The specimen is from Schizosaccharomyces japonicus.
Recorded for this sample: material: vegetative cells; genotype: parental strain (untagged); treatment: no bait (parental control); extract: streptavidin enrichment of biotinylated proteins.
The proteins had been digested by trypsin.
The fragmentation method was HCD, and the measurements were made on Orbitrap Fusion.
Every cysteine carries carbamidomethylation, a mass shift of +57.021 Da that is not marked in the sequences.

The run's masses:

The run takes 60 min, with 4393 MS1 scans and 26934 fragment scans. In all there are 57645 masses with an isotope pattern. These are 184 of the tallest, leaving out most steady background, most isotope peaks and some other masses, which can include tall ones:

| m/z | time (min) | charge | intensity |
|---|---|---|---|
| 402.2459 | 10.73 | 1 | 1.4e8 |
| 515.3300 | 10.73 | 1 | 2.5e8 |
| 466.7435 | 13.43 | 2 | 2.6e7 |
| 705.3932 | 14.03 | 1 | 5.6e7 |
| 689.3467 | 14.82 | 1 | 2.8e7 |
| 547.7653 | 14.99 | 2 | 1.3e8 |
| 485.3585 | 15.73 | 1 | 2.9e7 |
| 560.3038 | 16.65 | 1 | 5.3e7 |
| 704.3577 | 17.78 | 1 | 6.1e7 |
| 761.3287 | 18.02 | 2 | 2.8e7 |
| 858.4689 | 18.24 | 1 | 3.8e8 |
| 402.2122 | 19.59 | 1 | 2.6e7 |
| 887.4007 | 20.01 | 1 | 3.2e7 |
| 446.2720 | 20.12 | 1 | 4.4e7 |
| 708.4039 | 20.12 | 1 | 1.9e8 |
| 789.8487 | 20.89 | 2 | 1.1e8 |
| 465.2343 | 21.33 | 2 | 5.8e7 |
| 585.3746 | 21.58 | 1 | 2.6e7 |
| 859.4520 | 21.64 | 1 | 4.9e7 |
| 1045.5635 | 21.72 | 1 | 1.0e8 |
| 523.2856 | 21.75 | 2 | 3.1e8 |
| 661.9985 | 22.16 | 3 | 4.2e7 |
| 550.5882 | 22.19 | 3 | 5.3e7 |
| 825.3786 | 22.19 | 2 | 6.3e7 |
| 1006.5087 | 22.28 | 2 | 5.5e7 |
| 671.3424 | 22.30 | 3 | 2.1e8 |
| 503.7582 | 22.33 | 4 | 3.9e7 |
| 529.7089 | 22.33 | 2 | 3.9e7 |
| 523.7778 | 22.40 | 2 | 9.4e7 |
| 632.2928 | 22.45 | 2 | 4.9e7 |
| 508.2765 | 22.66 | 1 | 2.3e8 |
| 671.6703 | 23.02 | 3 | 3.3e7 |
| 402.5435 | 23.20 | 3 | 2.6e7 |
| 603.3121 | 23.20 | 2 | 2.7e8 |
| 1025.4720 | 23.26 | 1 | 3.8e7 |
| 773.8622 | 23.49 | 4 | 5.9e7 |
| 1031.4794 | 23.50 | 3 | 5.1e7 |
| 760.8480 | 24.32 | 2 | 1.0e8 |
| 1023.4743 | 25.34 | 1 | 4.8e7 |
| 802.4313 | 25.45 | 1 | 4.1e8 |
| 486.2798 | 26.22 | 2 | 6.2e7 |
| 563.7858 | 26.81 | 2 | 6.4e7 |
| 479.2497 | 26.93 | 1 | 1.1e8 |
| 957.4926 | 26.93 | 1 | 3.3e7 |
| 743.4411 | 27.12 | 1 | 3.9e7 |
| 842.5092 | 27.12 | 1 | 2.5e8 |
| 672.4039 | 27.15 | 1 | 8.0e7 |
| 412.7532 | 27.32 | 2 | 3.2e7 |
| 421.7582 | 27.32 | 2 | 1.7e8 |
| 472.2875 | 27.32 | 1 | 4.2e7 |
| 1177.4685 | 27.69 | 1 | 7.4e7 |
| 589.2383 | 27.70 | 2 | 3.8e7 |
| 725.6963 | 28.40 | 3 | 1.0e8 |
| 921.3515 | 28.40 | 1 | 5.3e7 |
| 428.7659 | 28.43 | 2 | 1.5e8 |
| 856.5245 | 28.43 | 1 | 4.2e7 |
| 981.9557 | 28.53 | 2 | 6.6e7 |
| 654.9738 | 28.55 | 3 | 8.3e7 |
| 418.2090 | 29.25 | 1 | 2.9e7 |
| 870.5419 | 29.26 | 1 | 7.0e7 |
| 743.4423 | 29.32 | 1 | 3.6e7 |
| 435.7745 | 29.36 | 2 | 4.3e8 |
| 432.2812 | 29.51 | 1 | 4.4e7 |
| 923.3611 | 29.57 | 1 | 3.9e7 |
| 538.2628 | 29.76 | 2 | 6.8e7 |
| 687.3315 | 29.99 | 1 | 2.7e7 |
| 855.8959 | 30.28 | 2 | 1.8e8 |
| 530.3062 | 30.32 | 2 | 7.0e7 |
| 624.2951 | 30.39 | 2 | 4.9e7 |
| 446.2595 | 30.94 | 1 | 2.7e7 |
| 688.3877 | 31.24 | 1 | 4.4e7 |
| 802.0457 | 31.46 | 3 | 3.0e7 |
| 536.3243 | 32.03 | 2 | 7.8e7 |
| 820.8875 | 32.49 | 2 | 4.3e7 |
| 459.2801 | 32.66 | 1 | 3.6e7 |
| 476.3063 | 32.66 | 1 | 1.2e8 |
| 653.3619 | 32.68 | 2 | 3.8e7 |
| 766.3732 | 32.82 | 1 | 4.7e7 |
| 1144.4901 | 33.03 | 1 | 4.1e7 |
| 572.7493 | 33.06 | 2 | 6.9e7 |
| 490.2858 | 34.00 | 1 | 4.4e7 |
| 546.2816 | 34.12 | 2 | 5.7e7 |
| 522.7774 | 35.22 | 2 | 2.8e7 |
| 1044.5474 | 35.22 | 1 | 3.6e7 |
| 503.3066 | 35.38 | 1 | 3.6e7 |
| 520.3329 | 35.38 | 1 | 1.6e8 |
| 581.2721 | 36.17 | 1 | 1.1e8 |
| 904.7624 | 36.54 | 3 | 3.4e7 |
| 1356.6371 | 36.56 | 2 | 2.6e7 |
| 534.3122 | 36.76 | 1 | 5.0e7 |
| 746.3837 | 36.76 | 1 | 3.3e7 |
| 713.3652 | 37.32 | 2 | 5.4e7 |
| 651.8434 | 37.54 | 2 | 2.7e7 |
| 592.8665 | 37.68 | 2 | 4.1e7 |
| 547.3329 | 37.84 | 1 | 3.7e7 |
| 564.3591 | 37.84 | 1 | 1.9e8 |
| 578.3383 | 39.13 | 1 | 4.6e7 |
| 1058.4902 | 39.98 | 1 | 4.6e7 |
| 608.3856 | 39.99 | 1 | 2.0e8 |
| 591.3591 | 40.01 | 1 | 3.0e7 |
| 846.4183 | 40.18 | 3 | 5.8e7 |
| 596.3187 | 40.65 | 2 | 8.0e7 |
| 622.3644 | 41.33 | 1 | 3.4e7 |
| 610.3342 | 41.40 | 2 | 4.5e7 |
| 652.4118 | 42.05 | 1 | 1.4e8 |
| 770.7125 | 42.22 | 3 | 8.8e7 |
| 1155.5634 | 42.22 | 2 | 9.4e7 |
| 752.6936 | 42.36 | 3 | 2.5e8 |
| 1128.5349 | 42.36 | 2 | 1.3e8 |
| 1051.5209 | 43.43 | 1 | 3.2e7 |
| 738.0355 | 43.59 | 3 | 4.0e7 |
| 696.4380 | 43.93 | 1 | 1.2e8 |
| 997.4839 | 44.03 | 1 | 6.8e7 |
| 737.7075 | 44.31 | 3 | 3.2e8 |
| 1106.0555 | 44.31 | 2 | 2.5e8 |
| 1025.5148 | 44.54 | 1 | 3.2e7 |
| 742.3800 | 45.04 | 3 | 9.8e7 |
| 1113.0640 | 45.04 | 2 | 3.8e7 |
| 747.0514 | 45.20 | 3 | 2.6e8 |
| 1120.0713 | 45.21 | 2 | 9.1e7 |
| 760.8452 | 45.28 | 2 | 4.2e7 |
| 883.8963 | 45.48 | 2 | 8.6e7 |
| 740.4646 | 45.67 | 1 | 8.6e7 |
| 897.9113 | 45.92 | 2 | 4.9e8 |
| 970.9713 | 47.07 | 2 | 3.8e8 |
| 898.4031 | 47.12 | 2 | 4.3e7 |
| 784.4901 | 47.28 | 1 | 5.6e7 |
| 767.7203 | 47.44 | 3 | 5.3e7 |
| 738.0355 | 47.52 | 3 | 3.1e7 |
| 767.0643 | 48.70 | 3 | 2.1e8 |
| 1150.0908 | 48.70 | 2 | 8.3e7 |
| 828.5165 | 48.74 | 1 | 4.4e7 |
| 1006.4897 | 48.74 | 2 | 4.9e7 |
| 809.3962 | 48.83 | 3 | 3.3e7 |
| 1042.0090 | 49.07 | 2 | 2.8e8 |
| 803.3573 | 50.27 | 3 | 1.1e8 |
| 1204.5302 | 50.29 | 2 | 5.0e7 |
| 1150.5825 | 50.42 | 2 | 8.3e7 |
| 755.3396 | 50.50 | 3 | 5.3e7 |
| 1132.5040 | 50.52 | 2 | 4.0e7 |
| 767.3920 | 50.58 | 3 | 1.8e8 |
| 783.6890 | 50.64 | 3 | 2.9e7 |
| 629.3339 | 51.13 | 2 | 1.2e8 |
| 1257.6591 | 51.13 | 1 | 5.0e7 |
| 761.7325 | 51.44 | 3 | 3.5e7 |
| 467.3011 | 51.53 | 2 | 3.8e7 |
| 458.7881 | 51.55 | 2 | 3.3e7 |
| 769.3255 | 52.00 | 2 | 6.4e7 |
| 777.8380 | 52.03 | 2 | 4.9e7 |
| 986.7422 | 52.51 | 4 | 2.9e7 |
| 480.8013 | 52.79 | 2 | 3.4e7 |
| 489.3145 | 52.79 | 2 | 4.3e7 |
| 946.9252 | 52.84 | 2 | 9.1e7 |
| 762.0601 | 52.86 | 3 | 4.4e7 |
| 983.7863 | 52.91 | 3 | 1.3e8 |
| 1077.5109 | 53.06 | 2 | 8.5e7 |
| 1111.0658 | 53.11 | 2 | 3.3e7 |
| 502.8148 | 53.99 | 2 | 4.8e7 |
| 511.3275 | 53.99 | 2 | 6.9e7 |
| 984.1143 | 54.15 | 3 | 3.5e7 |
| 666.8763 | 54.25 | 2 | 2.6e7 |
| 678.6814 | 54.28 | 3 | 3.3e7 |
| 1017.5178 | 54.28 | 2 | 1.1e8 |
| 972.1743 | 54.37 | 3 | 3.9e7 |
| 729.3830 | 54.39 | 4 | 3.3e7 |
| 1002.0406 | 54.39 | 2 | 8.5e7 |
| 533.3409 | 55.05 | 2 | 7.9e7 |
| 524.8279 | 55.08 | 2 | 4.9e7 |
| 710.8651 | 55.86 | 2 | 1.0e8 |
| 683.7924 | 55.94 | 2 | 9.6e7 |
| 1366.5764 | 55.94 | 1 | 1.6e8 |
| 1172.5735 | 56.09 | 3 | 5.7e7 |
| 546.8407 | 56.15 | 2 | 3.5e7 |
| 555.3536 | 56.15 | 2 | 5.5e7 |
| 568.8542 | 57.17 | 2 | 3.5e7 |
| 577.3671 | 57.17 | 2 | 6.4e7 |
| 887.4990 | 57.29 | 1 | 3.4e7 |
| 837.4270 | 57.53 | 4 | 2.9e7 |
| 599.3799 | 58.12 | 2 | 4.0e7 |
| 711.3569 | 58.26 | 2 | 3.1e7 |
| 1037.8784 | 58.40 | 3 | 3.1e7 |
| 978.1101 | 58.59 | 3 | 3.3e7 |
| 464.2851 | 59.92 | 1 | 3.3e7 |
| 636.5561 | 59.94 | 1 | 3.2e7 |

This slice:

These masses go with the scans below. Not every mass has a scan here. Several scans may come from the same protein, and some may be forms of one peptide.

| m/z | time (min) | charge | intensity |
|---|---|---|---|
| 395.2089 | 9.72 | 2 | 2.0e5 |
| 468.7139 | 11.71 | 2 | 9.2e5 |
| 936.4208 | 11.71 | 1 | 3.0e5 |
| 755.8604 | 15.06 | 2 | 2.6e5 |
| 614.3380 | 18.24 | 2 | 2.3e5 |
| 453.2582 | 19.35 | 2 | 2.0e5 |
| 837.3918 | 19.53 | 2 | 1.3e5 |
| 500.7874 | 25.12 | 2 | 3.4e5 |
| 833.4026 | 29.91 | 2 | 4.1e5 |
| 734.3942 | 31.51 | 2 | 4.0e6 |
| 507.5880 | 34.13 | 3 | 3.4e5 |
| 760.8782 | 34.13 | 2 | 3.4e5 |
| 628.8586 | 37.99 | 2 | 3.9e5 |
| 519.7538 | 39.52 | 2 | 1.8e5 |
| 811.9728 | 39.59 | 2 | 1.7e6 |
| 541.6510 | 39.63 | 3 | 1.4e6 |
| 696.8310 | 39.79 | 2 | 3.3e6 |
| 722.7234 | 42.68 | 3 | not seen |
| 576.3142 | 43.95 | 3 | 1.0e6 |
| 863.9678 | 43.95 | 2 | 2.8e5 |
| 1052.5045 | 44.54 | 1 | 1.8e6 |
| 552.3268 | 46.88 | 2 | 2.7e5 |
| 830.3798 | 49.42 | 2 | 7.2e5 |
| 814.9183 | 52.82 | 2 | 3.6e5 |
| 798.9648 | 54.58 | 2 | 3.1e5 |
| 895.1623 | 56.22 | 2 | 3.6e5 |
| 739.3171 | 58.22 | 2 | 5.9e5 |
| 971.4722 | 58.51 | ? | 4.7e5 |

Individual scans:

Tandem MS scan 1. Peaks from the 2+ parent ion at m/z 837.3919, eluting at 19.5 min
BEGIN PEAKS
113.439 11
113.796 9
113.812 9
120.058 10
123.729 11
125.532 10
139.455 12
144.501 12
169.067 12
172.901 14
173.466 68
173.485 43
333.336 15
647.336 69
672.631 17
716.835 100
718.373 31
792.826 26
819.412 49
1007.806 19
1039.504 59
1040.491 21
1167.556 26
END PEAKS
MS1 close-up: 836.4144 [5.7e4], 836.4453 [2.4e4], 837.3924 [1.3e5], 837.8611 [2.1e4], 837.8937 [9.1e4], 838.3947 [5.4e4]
Sequence: YNTQQGYTAPSTQSK (confidence 90%)
Fragment assignments: 647.336 is y6, 718.373 is y7, 819.412 is y8, 1039.504 is y10, 1167.556 is y11

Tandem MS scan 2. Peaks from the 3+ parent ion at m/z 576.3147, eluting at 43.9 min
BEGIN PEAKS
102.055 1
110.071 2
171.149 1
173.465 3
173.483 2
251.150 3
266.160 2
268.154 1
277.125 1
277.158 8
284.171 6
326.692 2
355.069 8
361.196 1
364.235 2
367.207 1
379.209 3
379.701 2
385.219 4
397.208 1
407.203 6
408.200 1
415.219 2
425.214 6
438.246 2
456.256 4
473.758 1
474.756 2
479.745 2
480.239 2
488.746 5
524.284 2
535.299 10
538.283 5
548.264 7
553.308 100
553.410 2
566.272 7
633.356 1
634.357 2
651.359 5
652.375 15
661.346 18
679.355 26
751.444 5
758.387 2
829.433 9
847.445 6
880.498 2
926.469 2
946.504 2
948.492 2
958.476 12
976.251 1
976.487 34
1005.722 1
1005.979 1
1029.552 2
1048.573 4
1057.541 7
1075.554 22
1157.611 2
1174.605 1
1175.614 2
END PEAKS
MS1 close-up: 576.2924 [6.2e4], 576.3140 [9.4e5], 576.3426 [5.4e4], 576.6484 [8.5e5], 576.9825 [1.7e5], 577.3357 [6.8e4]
Sequence: EWLHLPAEVVPATHK (confidence 99%)
Fragment assignments: 284.171 is y2, 385.219 is y3, 456.256 is y4, 553.308 is y5, 277.158 is y5++, 652.375 is y6, 326.692 is y6++, 751.444 is y7, 1048.573 is y10, 566.272 is b4, 679.355 is b5, 847.445 is b7, 976.487 is b8, 488.746 is b8++, 1075.554 is b9, 538.283 is b9++, 266.160 is y2-H2O, 367.207 is y3-H2O, 438.246 is y4-H2O, 535.299 is y5-H2O, 268.154 is y5-H2O++, 548.264 is b4-H2O, 661.346 is b5-H2O, 379.701 is b6-H2O++, 829.433 is b7-H2O, 415.219 is b7-H2O++, 958.476 is b8-H2O, 479.745 is b8-H2O++, 1057.541 is b9-H2O, 102.055 is a1, 651.359 is a5, 948.492 is a8, 251.150 is internal LH, 364.235 is internal LHL, 397.208 is internal PAEV, 407.203 is internal PATH, 110.071 is imm. H

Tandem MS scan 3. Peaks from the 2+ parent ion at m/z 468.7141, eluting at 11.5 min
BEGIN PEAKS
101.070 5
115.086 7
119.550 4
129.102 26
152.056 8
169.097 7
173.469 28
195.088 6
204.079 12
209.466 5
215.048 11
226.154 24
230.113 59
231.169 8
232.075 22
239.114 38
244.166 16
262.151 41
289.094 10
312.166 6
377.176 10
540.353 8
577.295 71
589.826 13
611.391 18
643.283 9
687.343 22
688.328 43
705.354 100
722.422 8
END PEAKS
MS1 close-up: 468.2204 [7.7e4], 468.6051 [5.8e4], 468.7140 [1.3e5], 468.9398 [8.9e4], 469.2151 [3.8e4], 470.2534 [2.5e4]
Sequence: ACQSLDSR (confidence 98%)
Fragment assignments: 262.151 is y2, 377.176 is y3, 577.295 is y5, 705.354 is y6, 232.075 is b2, 687.343 is y6-H2O, 688.328 is y6-NH3, 204.079 is a2, 289.094 is internal CQ, 101.070 is imm. Q

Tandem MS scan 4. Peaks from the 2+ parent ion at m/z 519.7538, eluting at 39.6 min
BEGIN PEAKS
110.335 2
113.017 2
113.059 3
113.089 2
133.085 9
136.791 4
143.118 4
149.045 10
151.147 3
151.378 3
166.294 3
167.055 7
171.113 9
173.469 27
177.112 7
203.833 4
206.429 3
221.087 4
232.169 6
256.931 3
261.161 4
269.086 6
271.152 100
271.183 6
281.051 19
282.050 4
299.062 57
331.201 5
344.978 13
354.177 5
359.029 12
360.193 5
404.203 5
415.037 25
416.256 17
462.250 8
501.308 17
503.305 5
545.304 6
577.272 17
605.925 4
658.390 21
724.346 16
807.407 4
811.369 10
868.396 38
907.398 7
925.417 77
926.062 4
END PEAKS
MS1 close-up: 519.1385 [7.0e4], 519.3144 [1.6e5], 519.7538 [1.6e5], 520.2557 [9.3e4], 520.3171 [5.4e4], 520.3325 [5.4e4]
Sequence: LGGSFDWTR (confidence 99%)
Fragment assignments: 462.250 is y3, 724.346 is y5, 811.369 is y6, 868.396 is y7, 925.417 is y8, 171.113 is b2, 577.272 is b6, 907.398 is y8-H2O, 143.118 is a2

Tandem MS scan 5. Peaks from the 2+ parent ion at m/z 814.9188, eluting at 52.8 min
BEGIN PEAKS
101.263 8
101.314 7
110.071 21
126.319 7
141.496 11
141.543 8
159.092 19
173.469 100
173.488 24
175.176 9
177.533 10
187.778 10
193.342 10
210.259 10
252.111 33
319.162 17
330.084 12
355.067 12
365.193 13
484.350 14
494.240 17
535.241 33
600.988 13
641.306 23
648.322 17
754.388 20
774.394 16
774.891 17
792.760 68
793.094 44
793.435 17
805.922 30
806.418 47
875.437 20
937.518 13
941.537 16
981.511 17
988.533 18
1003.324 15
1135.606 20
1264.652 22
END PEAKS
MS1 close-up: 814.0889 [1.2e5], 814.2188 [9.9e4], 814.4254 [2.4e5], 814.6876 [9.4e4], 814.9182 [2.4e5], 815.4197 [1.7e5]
Sequence: HNLEFINILTDDGK (confidence 99%)
Fragment assignments: 319.162 is y3, 535.241 is y5, 648.322 is y6, 875.437 is y8, 988.533 is y9, 1135.606 is y10, 1264.652 is y11, 252.111 is b2, 365.193 is b3, 494.240 is b4, 641.306 is b5, 754.388 is b6, 981.511 is b8, 805.922 is precursor-H2O++, 806.418 is precursor-NH3++, 110.071 is imm. H

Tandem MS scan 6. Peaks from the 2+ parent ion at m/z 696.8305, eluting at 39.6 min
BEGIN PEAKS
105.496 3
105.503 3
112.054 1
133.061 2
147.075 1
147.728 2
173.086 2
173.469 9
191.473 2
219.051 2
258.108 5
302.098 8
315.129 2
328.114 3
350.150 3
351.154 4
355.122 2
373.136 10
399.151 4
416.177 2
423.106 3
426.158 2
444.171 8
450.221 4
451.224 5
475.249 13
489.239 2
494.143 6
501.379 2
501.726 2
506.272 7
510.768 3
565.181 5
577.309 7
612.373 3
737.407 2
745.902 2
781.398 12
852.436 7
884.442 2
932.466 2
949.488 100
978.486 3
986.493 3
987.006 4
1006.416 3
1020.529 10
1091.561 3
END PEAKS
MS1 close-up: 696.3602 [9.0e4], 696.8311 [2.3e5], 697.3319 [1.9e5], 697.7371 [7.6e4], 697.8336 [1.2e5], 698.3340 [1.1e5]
Sequence: DGEAAPAGFAPSFR (confidence 99%)
Fragment assignments: 506.272 is y4, 577.309 is y5, 781.398 is y7, 852.436 is y8, 949.488 is y9, 475.249 is y9++, 1020.529 is y10, 510.768 is y10++, 1091.561 is y11, 302.098 is b3, 373.136 is b4, 444.171 is b5, 932.466 is y9-NH3, 355.122 is b4-H2O, 426.158 is b5-H2O, 416.177 is a5, 258.108 is internal GEA

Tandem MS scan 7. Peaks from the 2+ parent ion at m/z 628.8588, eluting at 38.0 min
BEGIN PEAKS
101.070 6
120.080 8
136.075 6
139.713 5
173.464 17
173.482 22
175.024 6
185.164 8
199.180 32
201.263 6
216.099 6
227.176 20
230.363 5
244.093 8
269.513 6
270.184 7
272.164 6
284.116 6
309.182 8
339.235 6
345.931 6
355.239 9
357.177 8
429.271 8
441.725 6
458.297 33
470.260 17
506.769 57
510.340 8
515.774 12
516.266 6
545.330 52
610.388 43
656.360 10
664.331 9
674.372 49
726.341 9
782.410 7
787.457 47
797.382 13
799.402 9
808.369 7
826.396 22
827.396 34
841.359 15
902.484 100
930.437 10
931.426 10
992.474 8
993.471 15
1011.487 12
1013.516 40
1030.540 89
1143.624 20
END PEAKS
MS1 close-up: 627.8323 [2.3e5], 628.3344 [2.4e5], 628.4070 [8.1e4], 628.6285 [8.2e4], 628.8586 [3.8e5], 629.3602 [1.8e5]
Sequence: ILQDLESPTLK (confidence 99%)
Fragment assignments: 458.297 is y4, 545.330 is y5, 674.372 is y6, 787.457 is y7, 902.484 is y8, 1030.540 is y9, 515.774 is y9++, 1143.624 is y10, 227.176 is b2, 355.239 is b3, 470.260 is b4, 656.360 is y6-H2O, 1013.516 is y9-NH3, 506.769 is y9-H2O++, 199.180 is a2, 216.099 is internal QD-CO, 244.093 is internal QD, 357.177 is internal LQD, 101.070 is imm. Q

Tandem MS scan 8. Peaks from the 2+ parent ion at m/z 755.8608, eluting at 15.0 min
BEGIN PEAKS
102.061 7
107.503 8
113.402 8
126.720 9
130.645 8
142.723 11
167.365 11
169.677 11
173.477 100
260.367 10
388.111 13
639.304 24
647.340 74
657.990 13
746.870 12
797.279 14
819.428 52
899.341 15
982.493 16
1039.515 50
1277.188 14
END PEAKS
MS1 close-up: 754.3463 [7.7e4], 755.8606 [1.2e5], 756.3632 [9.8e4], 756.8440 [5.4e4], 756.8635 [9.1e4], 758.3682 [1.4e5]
Relative to scan 1, the neutral mass is about 163.06 Da lighter. The peaks in common include scan 1's y6, y8 and y10.
Sequence: NTQQGYTAPSTQSK (confidence 90%)
Fragment assignments: 647.340 is y6, 819.428 is y8, 982.493 is y9, 1039.515 is y10, 639.304 is y12-H2O++

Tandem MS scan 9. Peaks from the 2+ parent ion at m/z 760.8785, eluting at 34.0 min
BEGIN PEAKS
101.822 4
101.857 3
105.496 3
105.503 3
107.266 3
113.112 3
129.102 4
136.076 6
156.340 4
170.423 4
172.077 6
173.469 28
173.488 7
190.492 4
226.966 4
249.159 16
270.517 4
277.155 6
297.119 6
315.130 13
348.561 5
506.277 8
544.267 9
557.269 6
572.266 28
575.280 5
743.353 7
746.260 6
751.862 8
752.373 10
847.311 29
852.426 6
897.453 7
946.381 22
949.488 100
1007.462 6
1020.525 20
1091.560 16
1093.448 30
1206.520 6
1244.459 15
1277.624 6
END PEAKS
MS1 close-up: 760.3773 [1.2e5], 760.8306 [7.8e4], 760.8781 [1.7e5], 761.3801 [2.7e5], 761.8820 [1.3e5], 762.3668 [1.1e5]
Relative to scan 6, the neutral mass is about 128.10 Da heavier. The peaks in common include that scan's y8, y9, y10 and y11. Shifted by that mass: scan 6's b5 to 572.266 (b6 here).
Sequence: KDGEAAPAGFAPSFR (confidence 90%)
Fragment assignments: 852.426 is y8, 949.488 is y9, 1020.525 is y10, 1091.560 is y11, 1277.624 is y13, 572.266 is b6, 544.267 is a6

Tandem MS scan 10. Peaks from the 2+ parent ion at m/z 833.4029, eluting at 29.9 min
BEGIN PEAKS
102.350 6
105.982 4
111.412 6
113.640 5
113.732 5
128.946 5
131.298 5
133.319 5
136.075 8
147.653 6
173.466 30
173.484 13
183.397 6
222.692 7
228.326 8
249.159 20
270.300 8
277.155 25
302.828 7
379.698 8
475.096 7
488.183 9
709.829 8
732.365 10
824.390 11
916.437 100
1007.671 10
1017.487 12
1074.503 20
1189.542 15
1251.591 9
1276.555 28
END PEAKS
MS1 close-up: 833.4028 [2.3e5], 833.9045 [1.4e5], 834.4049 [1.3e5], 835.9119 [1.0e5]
Sequence: YLLSDGTPEQQESAK (confidence 90%)
Fragment assignments: 916.437 is y8, 1017.487 is y9, 1074.503 is y10, 1189.542 is y11, 1276.555 is y12, 277.155 is b2, 732.365 is b7-H2O, 249.159 is a2, 824.390 is precursor-H2O++, 136.075 is imm. Y

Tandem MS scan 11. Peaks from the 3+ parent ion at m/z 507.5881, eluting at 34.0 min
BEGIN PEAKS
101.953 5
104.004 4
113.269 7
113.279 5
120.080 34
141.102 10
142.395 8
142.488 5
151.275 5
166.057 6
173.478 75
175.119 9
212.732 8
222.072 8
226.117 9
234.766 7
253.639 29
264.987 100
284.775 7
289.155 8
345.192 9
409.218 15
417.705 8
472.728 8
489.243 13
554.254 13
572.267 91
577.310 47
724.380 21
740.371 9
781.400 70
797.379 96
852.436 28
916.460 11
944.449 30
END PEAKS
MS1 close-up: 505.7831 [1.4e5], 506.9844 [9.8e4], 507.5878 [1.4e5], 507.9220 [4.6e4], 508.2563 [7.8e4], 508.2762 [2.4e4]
Against scan 6, this peptide measures about 128.10 Da heavier. Shared peaks include scan 6's y5, y7 and y8. Moved by the same mass: scan 6's b5 to 572.267 (b6 here).
Sequence: KDGEAAPAGFAPSFR (confidence 99%)
Fragment assignments: 175.119 is y1, 409.218 is y3, 253.639 is y4++, 577.310 is y5, 289.155 is y5++, 724.380 is y6, 781.400 is y7, 852.436 is y8, 572.267 is b6, 797.379 is b9, 944.449 is b10, 472.728 is b10++, 489.243 is y4-NH3, 226.117 is b2-H2O, 554.254 is b6-H2O, 120.080 is imm. F

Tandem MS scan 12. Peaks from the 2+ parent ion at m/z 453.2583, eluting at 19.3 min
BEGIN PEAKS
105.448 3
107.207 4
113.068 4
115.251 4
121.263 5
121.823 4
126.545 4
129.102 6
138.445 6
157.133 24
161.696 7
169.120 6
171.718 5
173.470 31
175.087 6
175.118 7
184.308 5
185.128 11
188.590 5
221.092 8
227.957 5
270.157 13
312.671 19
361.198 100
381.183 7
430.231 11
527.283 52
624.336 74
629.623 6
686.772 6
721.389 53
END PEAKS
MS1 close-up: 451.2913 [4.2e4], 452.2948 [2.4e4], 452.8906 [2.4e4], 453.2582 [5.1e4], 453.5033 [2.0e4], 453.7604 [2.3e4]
Sequence: ALPPPPGEK (confidence 99%)
Fragment assignments: 430.231 is y4, 527.283 is y5, 624.336 is y6, 312.671 is y6++, 721.389 is y7, 361.198 is y7++, 185.128 is b2, 129.102 is y1-H2O, 157.133 is a2

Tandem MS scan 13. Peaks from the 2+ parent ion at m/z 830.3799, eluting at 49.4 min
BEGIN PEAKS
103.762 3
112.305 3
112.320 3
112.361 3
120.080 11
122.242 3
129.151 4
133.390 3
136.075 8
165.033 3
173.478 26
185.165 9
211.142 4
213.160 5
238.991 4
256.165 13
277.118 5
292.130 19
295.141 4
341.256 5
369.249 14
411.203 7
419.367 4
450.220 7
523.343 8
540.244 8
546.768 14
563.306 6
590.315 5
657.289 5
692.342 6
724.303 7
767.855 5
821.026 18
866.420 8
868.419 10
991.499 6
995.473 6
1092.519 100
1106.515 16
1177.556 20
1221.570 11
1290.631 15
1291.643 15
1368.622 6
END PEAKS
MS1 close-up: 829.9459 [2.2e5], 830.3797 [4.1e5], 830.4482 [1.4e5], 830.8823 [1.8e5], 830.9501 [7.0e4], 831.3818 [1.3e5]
Sequence: SGFFEPEFEADGSIK (confidence 90%)
Fragment assignments: 590.315 is y6, 866.420 is y8, 995.473 is y9, 1092.519 is y10, 546.768 is y10++, 1221.570 is y11, 1368.622 is y12, 292.130 is b3, 120.080 is imm. F

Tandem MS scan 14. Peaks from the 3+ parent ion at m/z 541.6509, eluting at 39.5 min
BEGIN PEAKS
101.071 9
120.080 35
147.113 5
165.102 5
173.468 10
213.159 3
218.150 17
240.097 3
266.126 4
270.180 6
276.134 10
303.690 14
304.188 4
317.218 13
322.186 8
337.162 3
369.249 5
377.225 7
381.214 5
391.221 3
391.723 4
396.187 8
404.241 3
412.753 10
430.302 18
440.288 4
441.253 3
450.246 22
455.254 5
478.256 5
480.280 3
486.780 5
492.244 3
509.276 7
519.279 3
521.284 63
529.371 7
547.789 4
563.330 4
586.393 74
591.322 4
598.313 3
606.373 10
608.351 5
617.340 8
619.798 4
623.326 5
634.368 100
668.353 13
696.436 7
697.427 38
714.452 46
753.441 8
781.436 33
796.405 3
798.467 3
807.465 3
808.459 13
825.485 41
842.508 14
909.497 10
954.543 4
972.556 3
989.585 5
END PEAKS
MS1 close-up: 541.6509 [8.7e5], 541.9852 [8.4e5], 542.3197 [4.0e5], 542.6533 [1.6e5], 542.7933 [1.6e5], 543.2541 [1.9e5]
Sequence: AIHQALFQQGVLVAK (confidence 99%)
Fragment assignments: 147.113 is y1, 218.150 is y2, 317.218 is y3, 430.302 is y4, 529.371 is y5, 586.393 is y6, 714.452 is y7, 842.508 is y8, 989.585 is y9, 480.280 is y13+++, 322.186 is b3, 450.246 is b4, 521.284 is b5, 634.368 is b6, 781.436 is b7, 391.221 is b7++, 909.497 is b8, 455.254 is b8++, 519.279 is b9++, 547.789 is b10++, 697.427 is y7-NH3, 825.485 is y8-NH3, 972.556 is y9-NH3, 486.780 is y9-NH3++, 617.340 is b6-NH3, 606.373 is a6, 753.441 is a7, 213.159 is internal VL, 266.126 is internal HQ, 270.180 is internal GVL, 276.134 is internal FQ, 337.162 is internal HQA, 369.249 is internal GVLV, 101.071 is imm. Q, 120.080 is imm. F

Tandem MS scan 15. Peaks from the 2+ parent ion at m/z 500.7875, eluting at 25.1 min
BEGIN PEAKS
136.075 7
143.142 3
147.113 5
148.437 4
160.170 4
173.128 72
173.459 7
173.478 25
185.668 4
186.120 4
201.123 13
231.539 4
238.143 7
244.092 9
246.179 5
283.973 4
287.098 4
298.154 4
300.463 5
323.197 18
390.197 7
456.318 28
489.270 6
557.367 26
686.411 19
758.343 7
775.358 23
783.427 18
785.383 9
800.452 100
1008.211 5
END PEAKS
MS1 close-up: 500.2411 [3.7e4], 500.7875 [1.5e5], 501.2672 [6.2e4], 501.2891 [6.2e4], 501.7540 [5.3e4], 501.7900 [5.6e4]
Sequence: SLNETPIVK (confidence 99%)
Fragment assignments: 147.113 is y1, 246.179 is y2, 456.318 is y4, 557.367 is y5, 686.411 is y6, 800.452 is y7, 201.123 is b2, 783.427 is y7-NH3, 173.128 is a2, 244.092 is internal NE

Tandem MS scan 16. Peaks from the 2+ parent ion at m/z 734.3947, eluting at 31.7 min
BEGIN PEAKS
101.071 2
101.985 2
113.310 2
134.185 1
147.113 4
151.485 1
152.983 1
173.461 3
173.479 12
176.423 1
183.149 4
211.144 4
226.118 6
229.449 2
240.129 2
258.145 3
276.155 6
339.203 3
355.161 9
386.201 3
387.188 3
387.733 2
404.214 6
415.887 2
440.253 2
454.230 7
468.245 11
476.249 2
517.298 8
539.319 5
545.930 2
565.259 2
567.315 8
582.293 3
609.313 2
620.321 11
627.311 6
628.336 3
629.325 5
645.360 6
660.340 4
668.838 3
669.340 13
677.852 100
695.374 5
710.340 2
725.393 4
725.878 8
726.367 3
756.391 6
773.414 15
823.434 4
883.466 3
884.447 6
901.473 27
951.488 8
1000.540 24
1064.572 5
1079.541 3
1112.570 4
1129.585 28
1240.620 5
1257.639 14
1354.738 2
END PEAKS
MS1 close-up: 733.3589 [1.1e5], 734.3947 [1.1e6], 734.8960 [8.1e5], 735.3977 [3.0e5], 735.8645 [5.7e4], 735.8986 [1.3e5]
Sequence: LPQEVQQQLQEK (confidence 99%)
Fragment assignments: 147.113 is y1, 276.155 is y2, 404.214 is y3, 517.298 is y4, 645.360 is y5, 773.414 is y6, 901.473 is y7, 1000.540 is y8, 1129.585 is y9, 1257.639 is y10, 629.325 is y10++, 677.852 is y11++, 211.144 is b2, 339.203 is b3, 468.245 is b4, 567.315 is b5, 695.374 is b6, 823.434 is b7, 951.488 is b8, 1064.572 is b9, 258.145 is y2-H2O, 386.201 is y3-H2O, 387.188 is y3-NH3, 628.336 is y5-NH3, 756.391 is y6-NH3, 883.466 is y7-H2O, 884.447 is y7-NH3, 1240.620 is y10-NH3, 620.321 is y10-H2O++, 669.340 is y11-NH3++, 183.149 is a2, 440.253 is a4, 539.319 is a5, 725.393 is precursor-H2O++, 725.878 is precursor-NH3++, 226.118 is internal PQ, 355.161 is internal PQE, 454.230 is internal PQEV, 101.071 is imm. Q

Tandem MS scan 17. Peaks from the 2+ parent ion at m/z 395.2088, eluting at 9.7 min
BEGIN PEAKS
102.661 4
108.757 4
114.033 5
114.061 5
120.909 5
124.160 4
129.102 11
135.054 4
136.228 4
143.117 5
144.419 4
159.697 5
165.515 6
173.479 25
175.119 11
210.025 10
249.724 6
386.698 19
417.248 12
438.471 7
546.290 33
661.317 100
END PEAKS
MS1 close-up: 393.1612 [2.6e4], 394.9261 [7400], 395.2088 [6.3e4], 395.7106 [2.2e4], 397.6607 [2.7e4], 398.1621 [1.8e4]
Sequence: KDASPSGK (confidence 65%)
Fragment assignments: 546.290 is y6, 661.317 is y7, 129.102 is y1-H2O, 386.698 is precursor-NH3++

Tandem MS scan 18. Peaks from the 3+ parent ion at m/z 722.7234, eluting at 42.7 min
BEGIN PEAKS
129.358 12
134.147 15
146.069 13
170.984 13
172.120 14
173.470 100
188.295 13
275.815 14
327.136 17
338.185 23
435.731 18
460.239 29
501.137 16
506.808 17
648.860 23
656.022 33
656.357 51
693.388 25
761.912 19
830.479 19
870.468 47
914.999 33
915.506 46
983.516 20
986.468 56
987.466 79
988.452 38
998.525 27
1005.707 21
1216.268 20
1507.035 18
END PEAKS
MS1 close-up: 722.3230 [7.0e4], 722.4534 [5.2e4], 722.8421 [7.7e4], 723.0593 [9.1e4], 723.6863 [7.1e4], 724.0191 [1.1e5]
Sequence: SLHLELHPIQGAPELAPESK (confidence 90%)
Fragment assignments: 460.239 is y4, 870.468 is y8, 435.731 is y8++, 998.525 is y10, 914.999 is y17++, 983.516 is y18++, 656.022 is y18+++, 338.185 is b3, 693.388 is b6, 648.860 is b12++, 761.912 is b14++, 656.357 is y18+++ isotope, 915.506 is y17++ isotope

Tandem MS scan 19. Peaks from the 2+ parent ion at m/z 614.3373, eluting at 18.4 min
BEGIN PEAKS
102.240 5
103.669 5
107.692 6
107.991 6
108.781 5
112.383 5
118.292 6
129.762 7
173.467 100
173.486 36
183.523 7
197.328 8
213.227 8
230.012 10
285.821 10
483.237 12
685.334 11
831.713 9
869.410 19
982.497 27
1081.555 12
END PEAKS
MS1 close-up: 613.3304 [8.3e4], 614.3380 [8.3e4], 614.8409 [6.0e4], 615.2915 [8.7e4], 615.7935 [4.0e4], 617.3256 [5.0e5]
Sequence: RPNDTTPSIVK (confidence 85%)
Fragment assignments: 483.237 is b4, 685.334 is b6, 869.410 is b8, 982.497 is b9, 1081.555 is b10

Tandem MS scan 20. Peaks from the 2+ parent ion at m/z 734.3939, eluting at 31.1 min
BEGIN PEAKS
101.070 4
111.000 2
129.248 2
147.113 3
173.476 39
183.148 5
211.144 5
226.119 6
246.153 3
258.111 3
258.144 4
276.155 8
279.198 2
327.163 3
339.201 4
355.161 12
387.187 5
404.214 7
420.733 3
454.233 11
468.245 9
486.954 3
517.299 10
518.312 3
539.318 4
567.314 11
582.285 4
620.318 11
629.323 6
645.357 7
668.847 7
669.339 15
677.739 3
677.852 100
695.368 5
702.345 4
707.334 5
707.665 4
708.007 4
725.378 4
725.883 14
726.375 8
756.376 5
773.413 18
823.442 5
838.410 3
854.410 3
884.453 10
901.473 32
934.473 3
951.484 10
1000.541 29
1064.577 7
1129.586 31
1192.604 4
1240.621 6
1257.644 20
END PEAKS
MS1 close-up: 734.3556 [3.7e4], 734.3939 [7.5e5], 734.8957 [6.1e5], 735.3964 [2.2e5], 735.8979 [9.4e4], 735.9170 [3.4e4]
Same precursor as scan 16. Shared peaks include that scan's y5, y6, y7, y8, y9, y10, y10++ and y11++.
Sequence: LPQEVQQQLQEK (confidence 99%)
Fragment assignments: 147.113 is y1, 276.155 is y2, 404.214 is y3, 517.299 is y4, 645.357 is y5, 773.413 is y6, 901.473 is y7, 1000.541 is y8, 1129.586 is y9, 1257.644 is y10, 629.323 is y10++, 677.852 is y11++, 211.144 is b2, 339.201 is b3, 468.245 is b4, 567.314 is b5, 695.368 is b6, 951.484 is b8, 1064.577 is b9, 258.144 is y2-H2O, 387.187 is y3-NH3, 884.453 is y7-NH3, 1240.621 is y10-NH3, 620.318 is y10-H2O++, 668.847 is y11-H2O++, 669.339 is y11-NH3++, 934.473 is b8-NH3, 183.148 is a2, 539.318 is a5, 725.883 is precursor-NH3++, 226.119 is internal PQ, 355.161 is internal PQE, 454.233 is internal PQEV, 582.285 is internal PQEVQ, 101.070 is imm. Q

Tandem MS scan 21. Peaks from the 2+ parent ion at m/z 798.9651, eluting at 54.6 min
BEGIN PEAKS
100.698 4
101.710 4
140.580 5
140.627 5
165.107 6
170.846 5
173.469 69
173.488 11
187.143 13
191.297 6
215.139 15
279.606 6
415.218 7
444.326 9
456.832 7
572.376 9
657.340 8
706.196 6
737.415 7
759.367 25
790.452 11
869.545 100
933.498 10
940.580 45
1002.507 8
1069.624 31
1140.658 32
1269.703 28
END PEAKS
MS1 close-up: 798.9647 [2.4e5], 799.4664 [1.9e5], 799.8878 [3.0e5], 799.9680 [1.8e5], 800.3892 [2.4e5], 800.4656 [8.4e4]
Sequence: TLIEAEAPSIQALIK (confidence 99%)
Fragment assignments: 572.376 is y5, 869.545 is y8, 940.580 is y9, 1069.624 is y10, 1140.658 is y11, 1269.703 is y12, 215.139 is b2, 657.340 is b6, 187.143 is a2, 790.452 is precursor-NH3++

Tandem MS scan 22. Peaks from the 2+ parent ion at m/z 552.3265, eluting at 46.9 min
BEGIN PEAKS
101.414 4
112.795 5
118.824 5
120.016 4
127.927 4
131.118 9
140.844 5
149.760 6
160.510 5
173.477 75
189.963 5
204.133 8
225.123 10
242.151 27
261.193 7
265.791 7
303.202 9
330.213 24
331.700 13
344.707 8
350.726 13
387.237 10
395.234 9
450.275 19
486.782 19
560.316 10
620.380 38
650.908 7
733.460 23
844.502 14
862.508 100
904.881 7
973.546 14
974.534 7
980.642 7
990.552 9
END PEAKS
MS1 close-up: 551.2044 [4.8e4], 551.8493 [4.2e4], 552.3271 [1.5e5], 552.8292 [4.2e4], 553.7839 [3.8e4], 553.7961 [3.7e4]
Sequence: LQELGLFVGK (confidence 99%)
Fragment assignments: 204.133 is y2, 303.202 is y3, 450.275 is y4, 620.380 is y6, 733.460 is y7, 862.508 is y8, 990.552 is y9, 242.151 is b2, 844.502 is y8-H2O, 973.546 is y9-NH3, 486.782 is y9-H2O++, 225.123 is b2-NH3

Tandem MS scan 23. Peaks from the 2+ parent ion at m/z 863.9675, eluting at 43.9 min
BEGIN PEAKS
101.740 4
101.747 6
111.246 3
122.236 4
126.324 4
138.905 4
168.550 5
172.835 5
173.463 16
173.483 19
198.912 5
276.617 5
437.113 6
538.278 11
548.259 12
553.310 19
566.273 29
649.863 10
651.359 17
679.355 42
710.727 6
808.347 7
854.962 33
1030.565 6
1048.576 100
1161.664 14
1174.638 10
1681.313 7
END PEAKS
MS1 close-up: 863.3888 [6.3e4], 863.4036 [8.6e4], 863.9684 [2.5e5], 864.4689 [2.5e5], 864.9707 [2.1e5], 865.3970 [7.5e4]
The same neutral mass as scan 2, at another charge and at about the same time. Shared peaks include scan 2's b4, b5, b9++, y5 and y10.
Sequence: EWLHLPAEVVPATHK (confidence 90%)
Fragment assignments: 553.310 is y5, 1048.576 is y10, 1161.664 is y11, 649.863 is y12++, 566.273 is b4, 679.355 is b5, 538.278 is b9++, 1174.638 is b10, 1030.565 is y10-H2O, 548.259 is b4-H2O, 651.359 is a5, 854.962 is precursor-H2O++

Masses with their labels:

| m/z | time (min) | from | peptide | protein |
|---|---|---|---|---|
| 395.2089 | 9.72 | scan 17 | KDASPSGK (uncertain) | vrs1, if the peptide is right |
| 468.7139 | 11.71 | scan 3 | ACQSLDSR | rps10b |
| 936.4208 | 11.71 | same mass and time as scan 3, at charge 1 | ACQSLDSR | rps10b |
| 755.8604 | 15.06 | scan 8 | NTQQGYTAPSTQSK | wwm1 |
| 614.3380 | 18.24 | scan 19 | RPNDTTPSIVK | vrs1 |
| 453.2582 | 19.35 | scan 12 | ALPPPPGEK | wwm1 |
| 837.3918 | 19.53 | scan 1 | YNTQQGYTAPSTQSK | wwm1 |
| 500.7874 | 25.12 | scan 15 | SLNETPIVK | vrs1 |
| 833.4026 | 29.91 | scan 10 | YLLSDGTPEQQESAK | vrs1 |
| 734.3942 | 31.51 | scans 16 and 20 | LPQEVQQQLQEK | wwm1 |
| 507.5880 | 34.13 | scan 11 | KDGEAAPAGFAPSFR | rps10b |
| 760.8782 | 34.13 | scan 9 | KDGEAAPAGFAPSFR | rps10b |
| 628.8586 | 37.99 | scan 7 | ILQDLESPTLK | vrs1 |
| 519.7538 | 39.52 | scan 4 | LGGSFDWTR | vrs1 |
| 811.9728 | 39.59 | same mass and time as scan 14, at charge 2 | AIHQALFQQGVLVAK | rps10b |
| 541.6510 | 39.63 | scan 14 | AIHQALFQQGVLVAK | rps10b |
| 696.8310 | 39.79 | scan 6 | DGEAAPAGFAPSFR | rps10b |
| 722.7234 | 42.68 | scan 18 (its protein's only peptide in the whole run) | SLHLELHPIQGAPELAPESK | gga21 (rests on one peptide) |
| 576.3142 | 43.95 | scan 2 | EWLHLPAEVVPATHK | rps10b |
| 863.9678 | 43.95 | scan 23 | EWLHLPAEVVPATHK | rps10b |
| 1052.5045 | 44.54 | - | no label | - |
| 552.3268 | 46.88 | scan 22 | LQELGLFVGK | vrs1 |
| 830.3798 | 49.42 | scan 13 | SGFFEPEFEADGSIK | vrs1 |
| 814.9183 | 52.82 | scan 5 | HNLEFINILTDDGK | vrs1 |
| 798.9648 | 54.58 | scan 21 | TLIEAEAPSIQALIK | vrs1 |
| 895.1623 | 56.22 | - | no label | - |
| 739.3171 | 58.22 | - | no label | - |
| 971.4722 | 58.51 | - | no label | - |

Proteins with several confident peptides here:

- Scans 1, 8, 12, 16 and 20: 4 peptides of Fungal protein (wwm1, B6K367). These scans cover residues 46-66 and 86-100 of its 227 residues.
- Scans 2, 3, 6, 9, 11, 14 and 23: 5 peptides of 40S ribosomal protein S10 (rps10b, B6K7I3). These scans cover residues 10-24, 45-52, 78-92 and 122-136 of its 142 residues.
- Scans 4, 5, 7, 10, 13, 15, 19, 21 and 22: 9 peptides of Valine--tRNA ligase, mitochondrial (vrs1, B6JVM8). These scans cover residues 9-17, 88-98, 116-130, 232-240, 404-417, 441-450, 825-839, 871-881 and 935-949 of its 982 residues. Scan 17 may belong here too.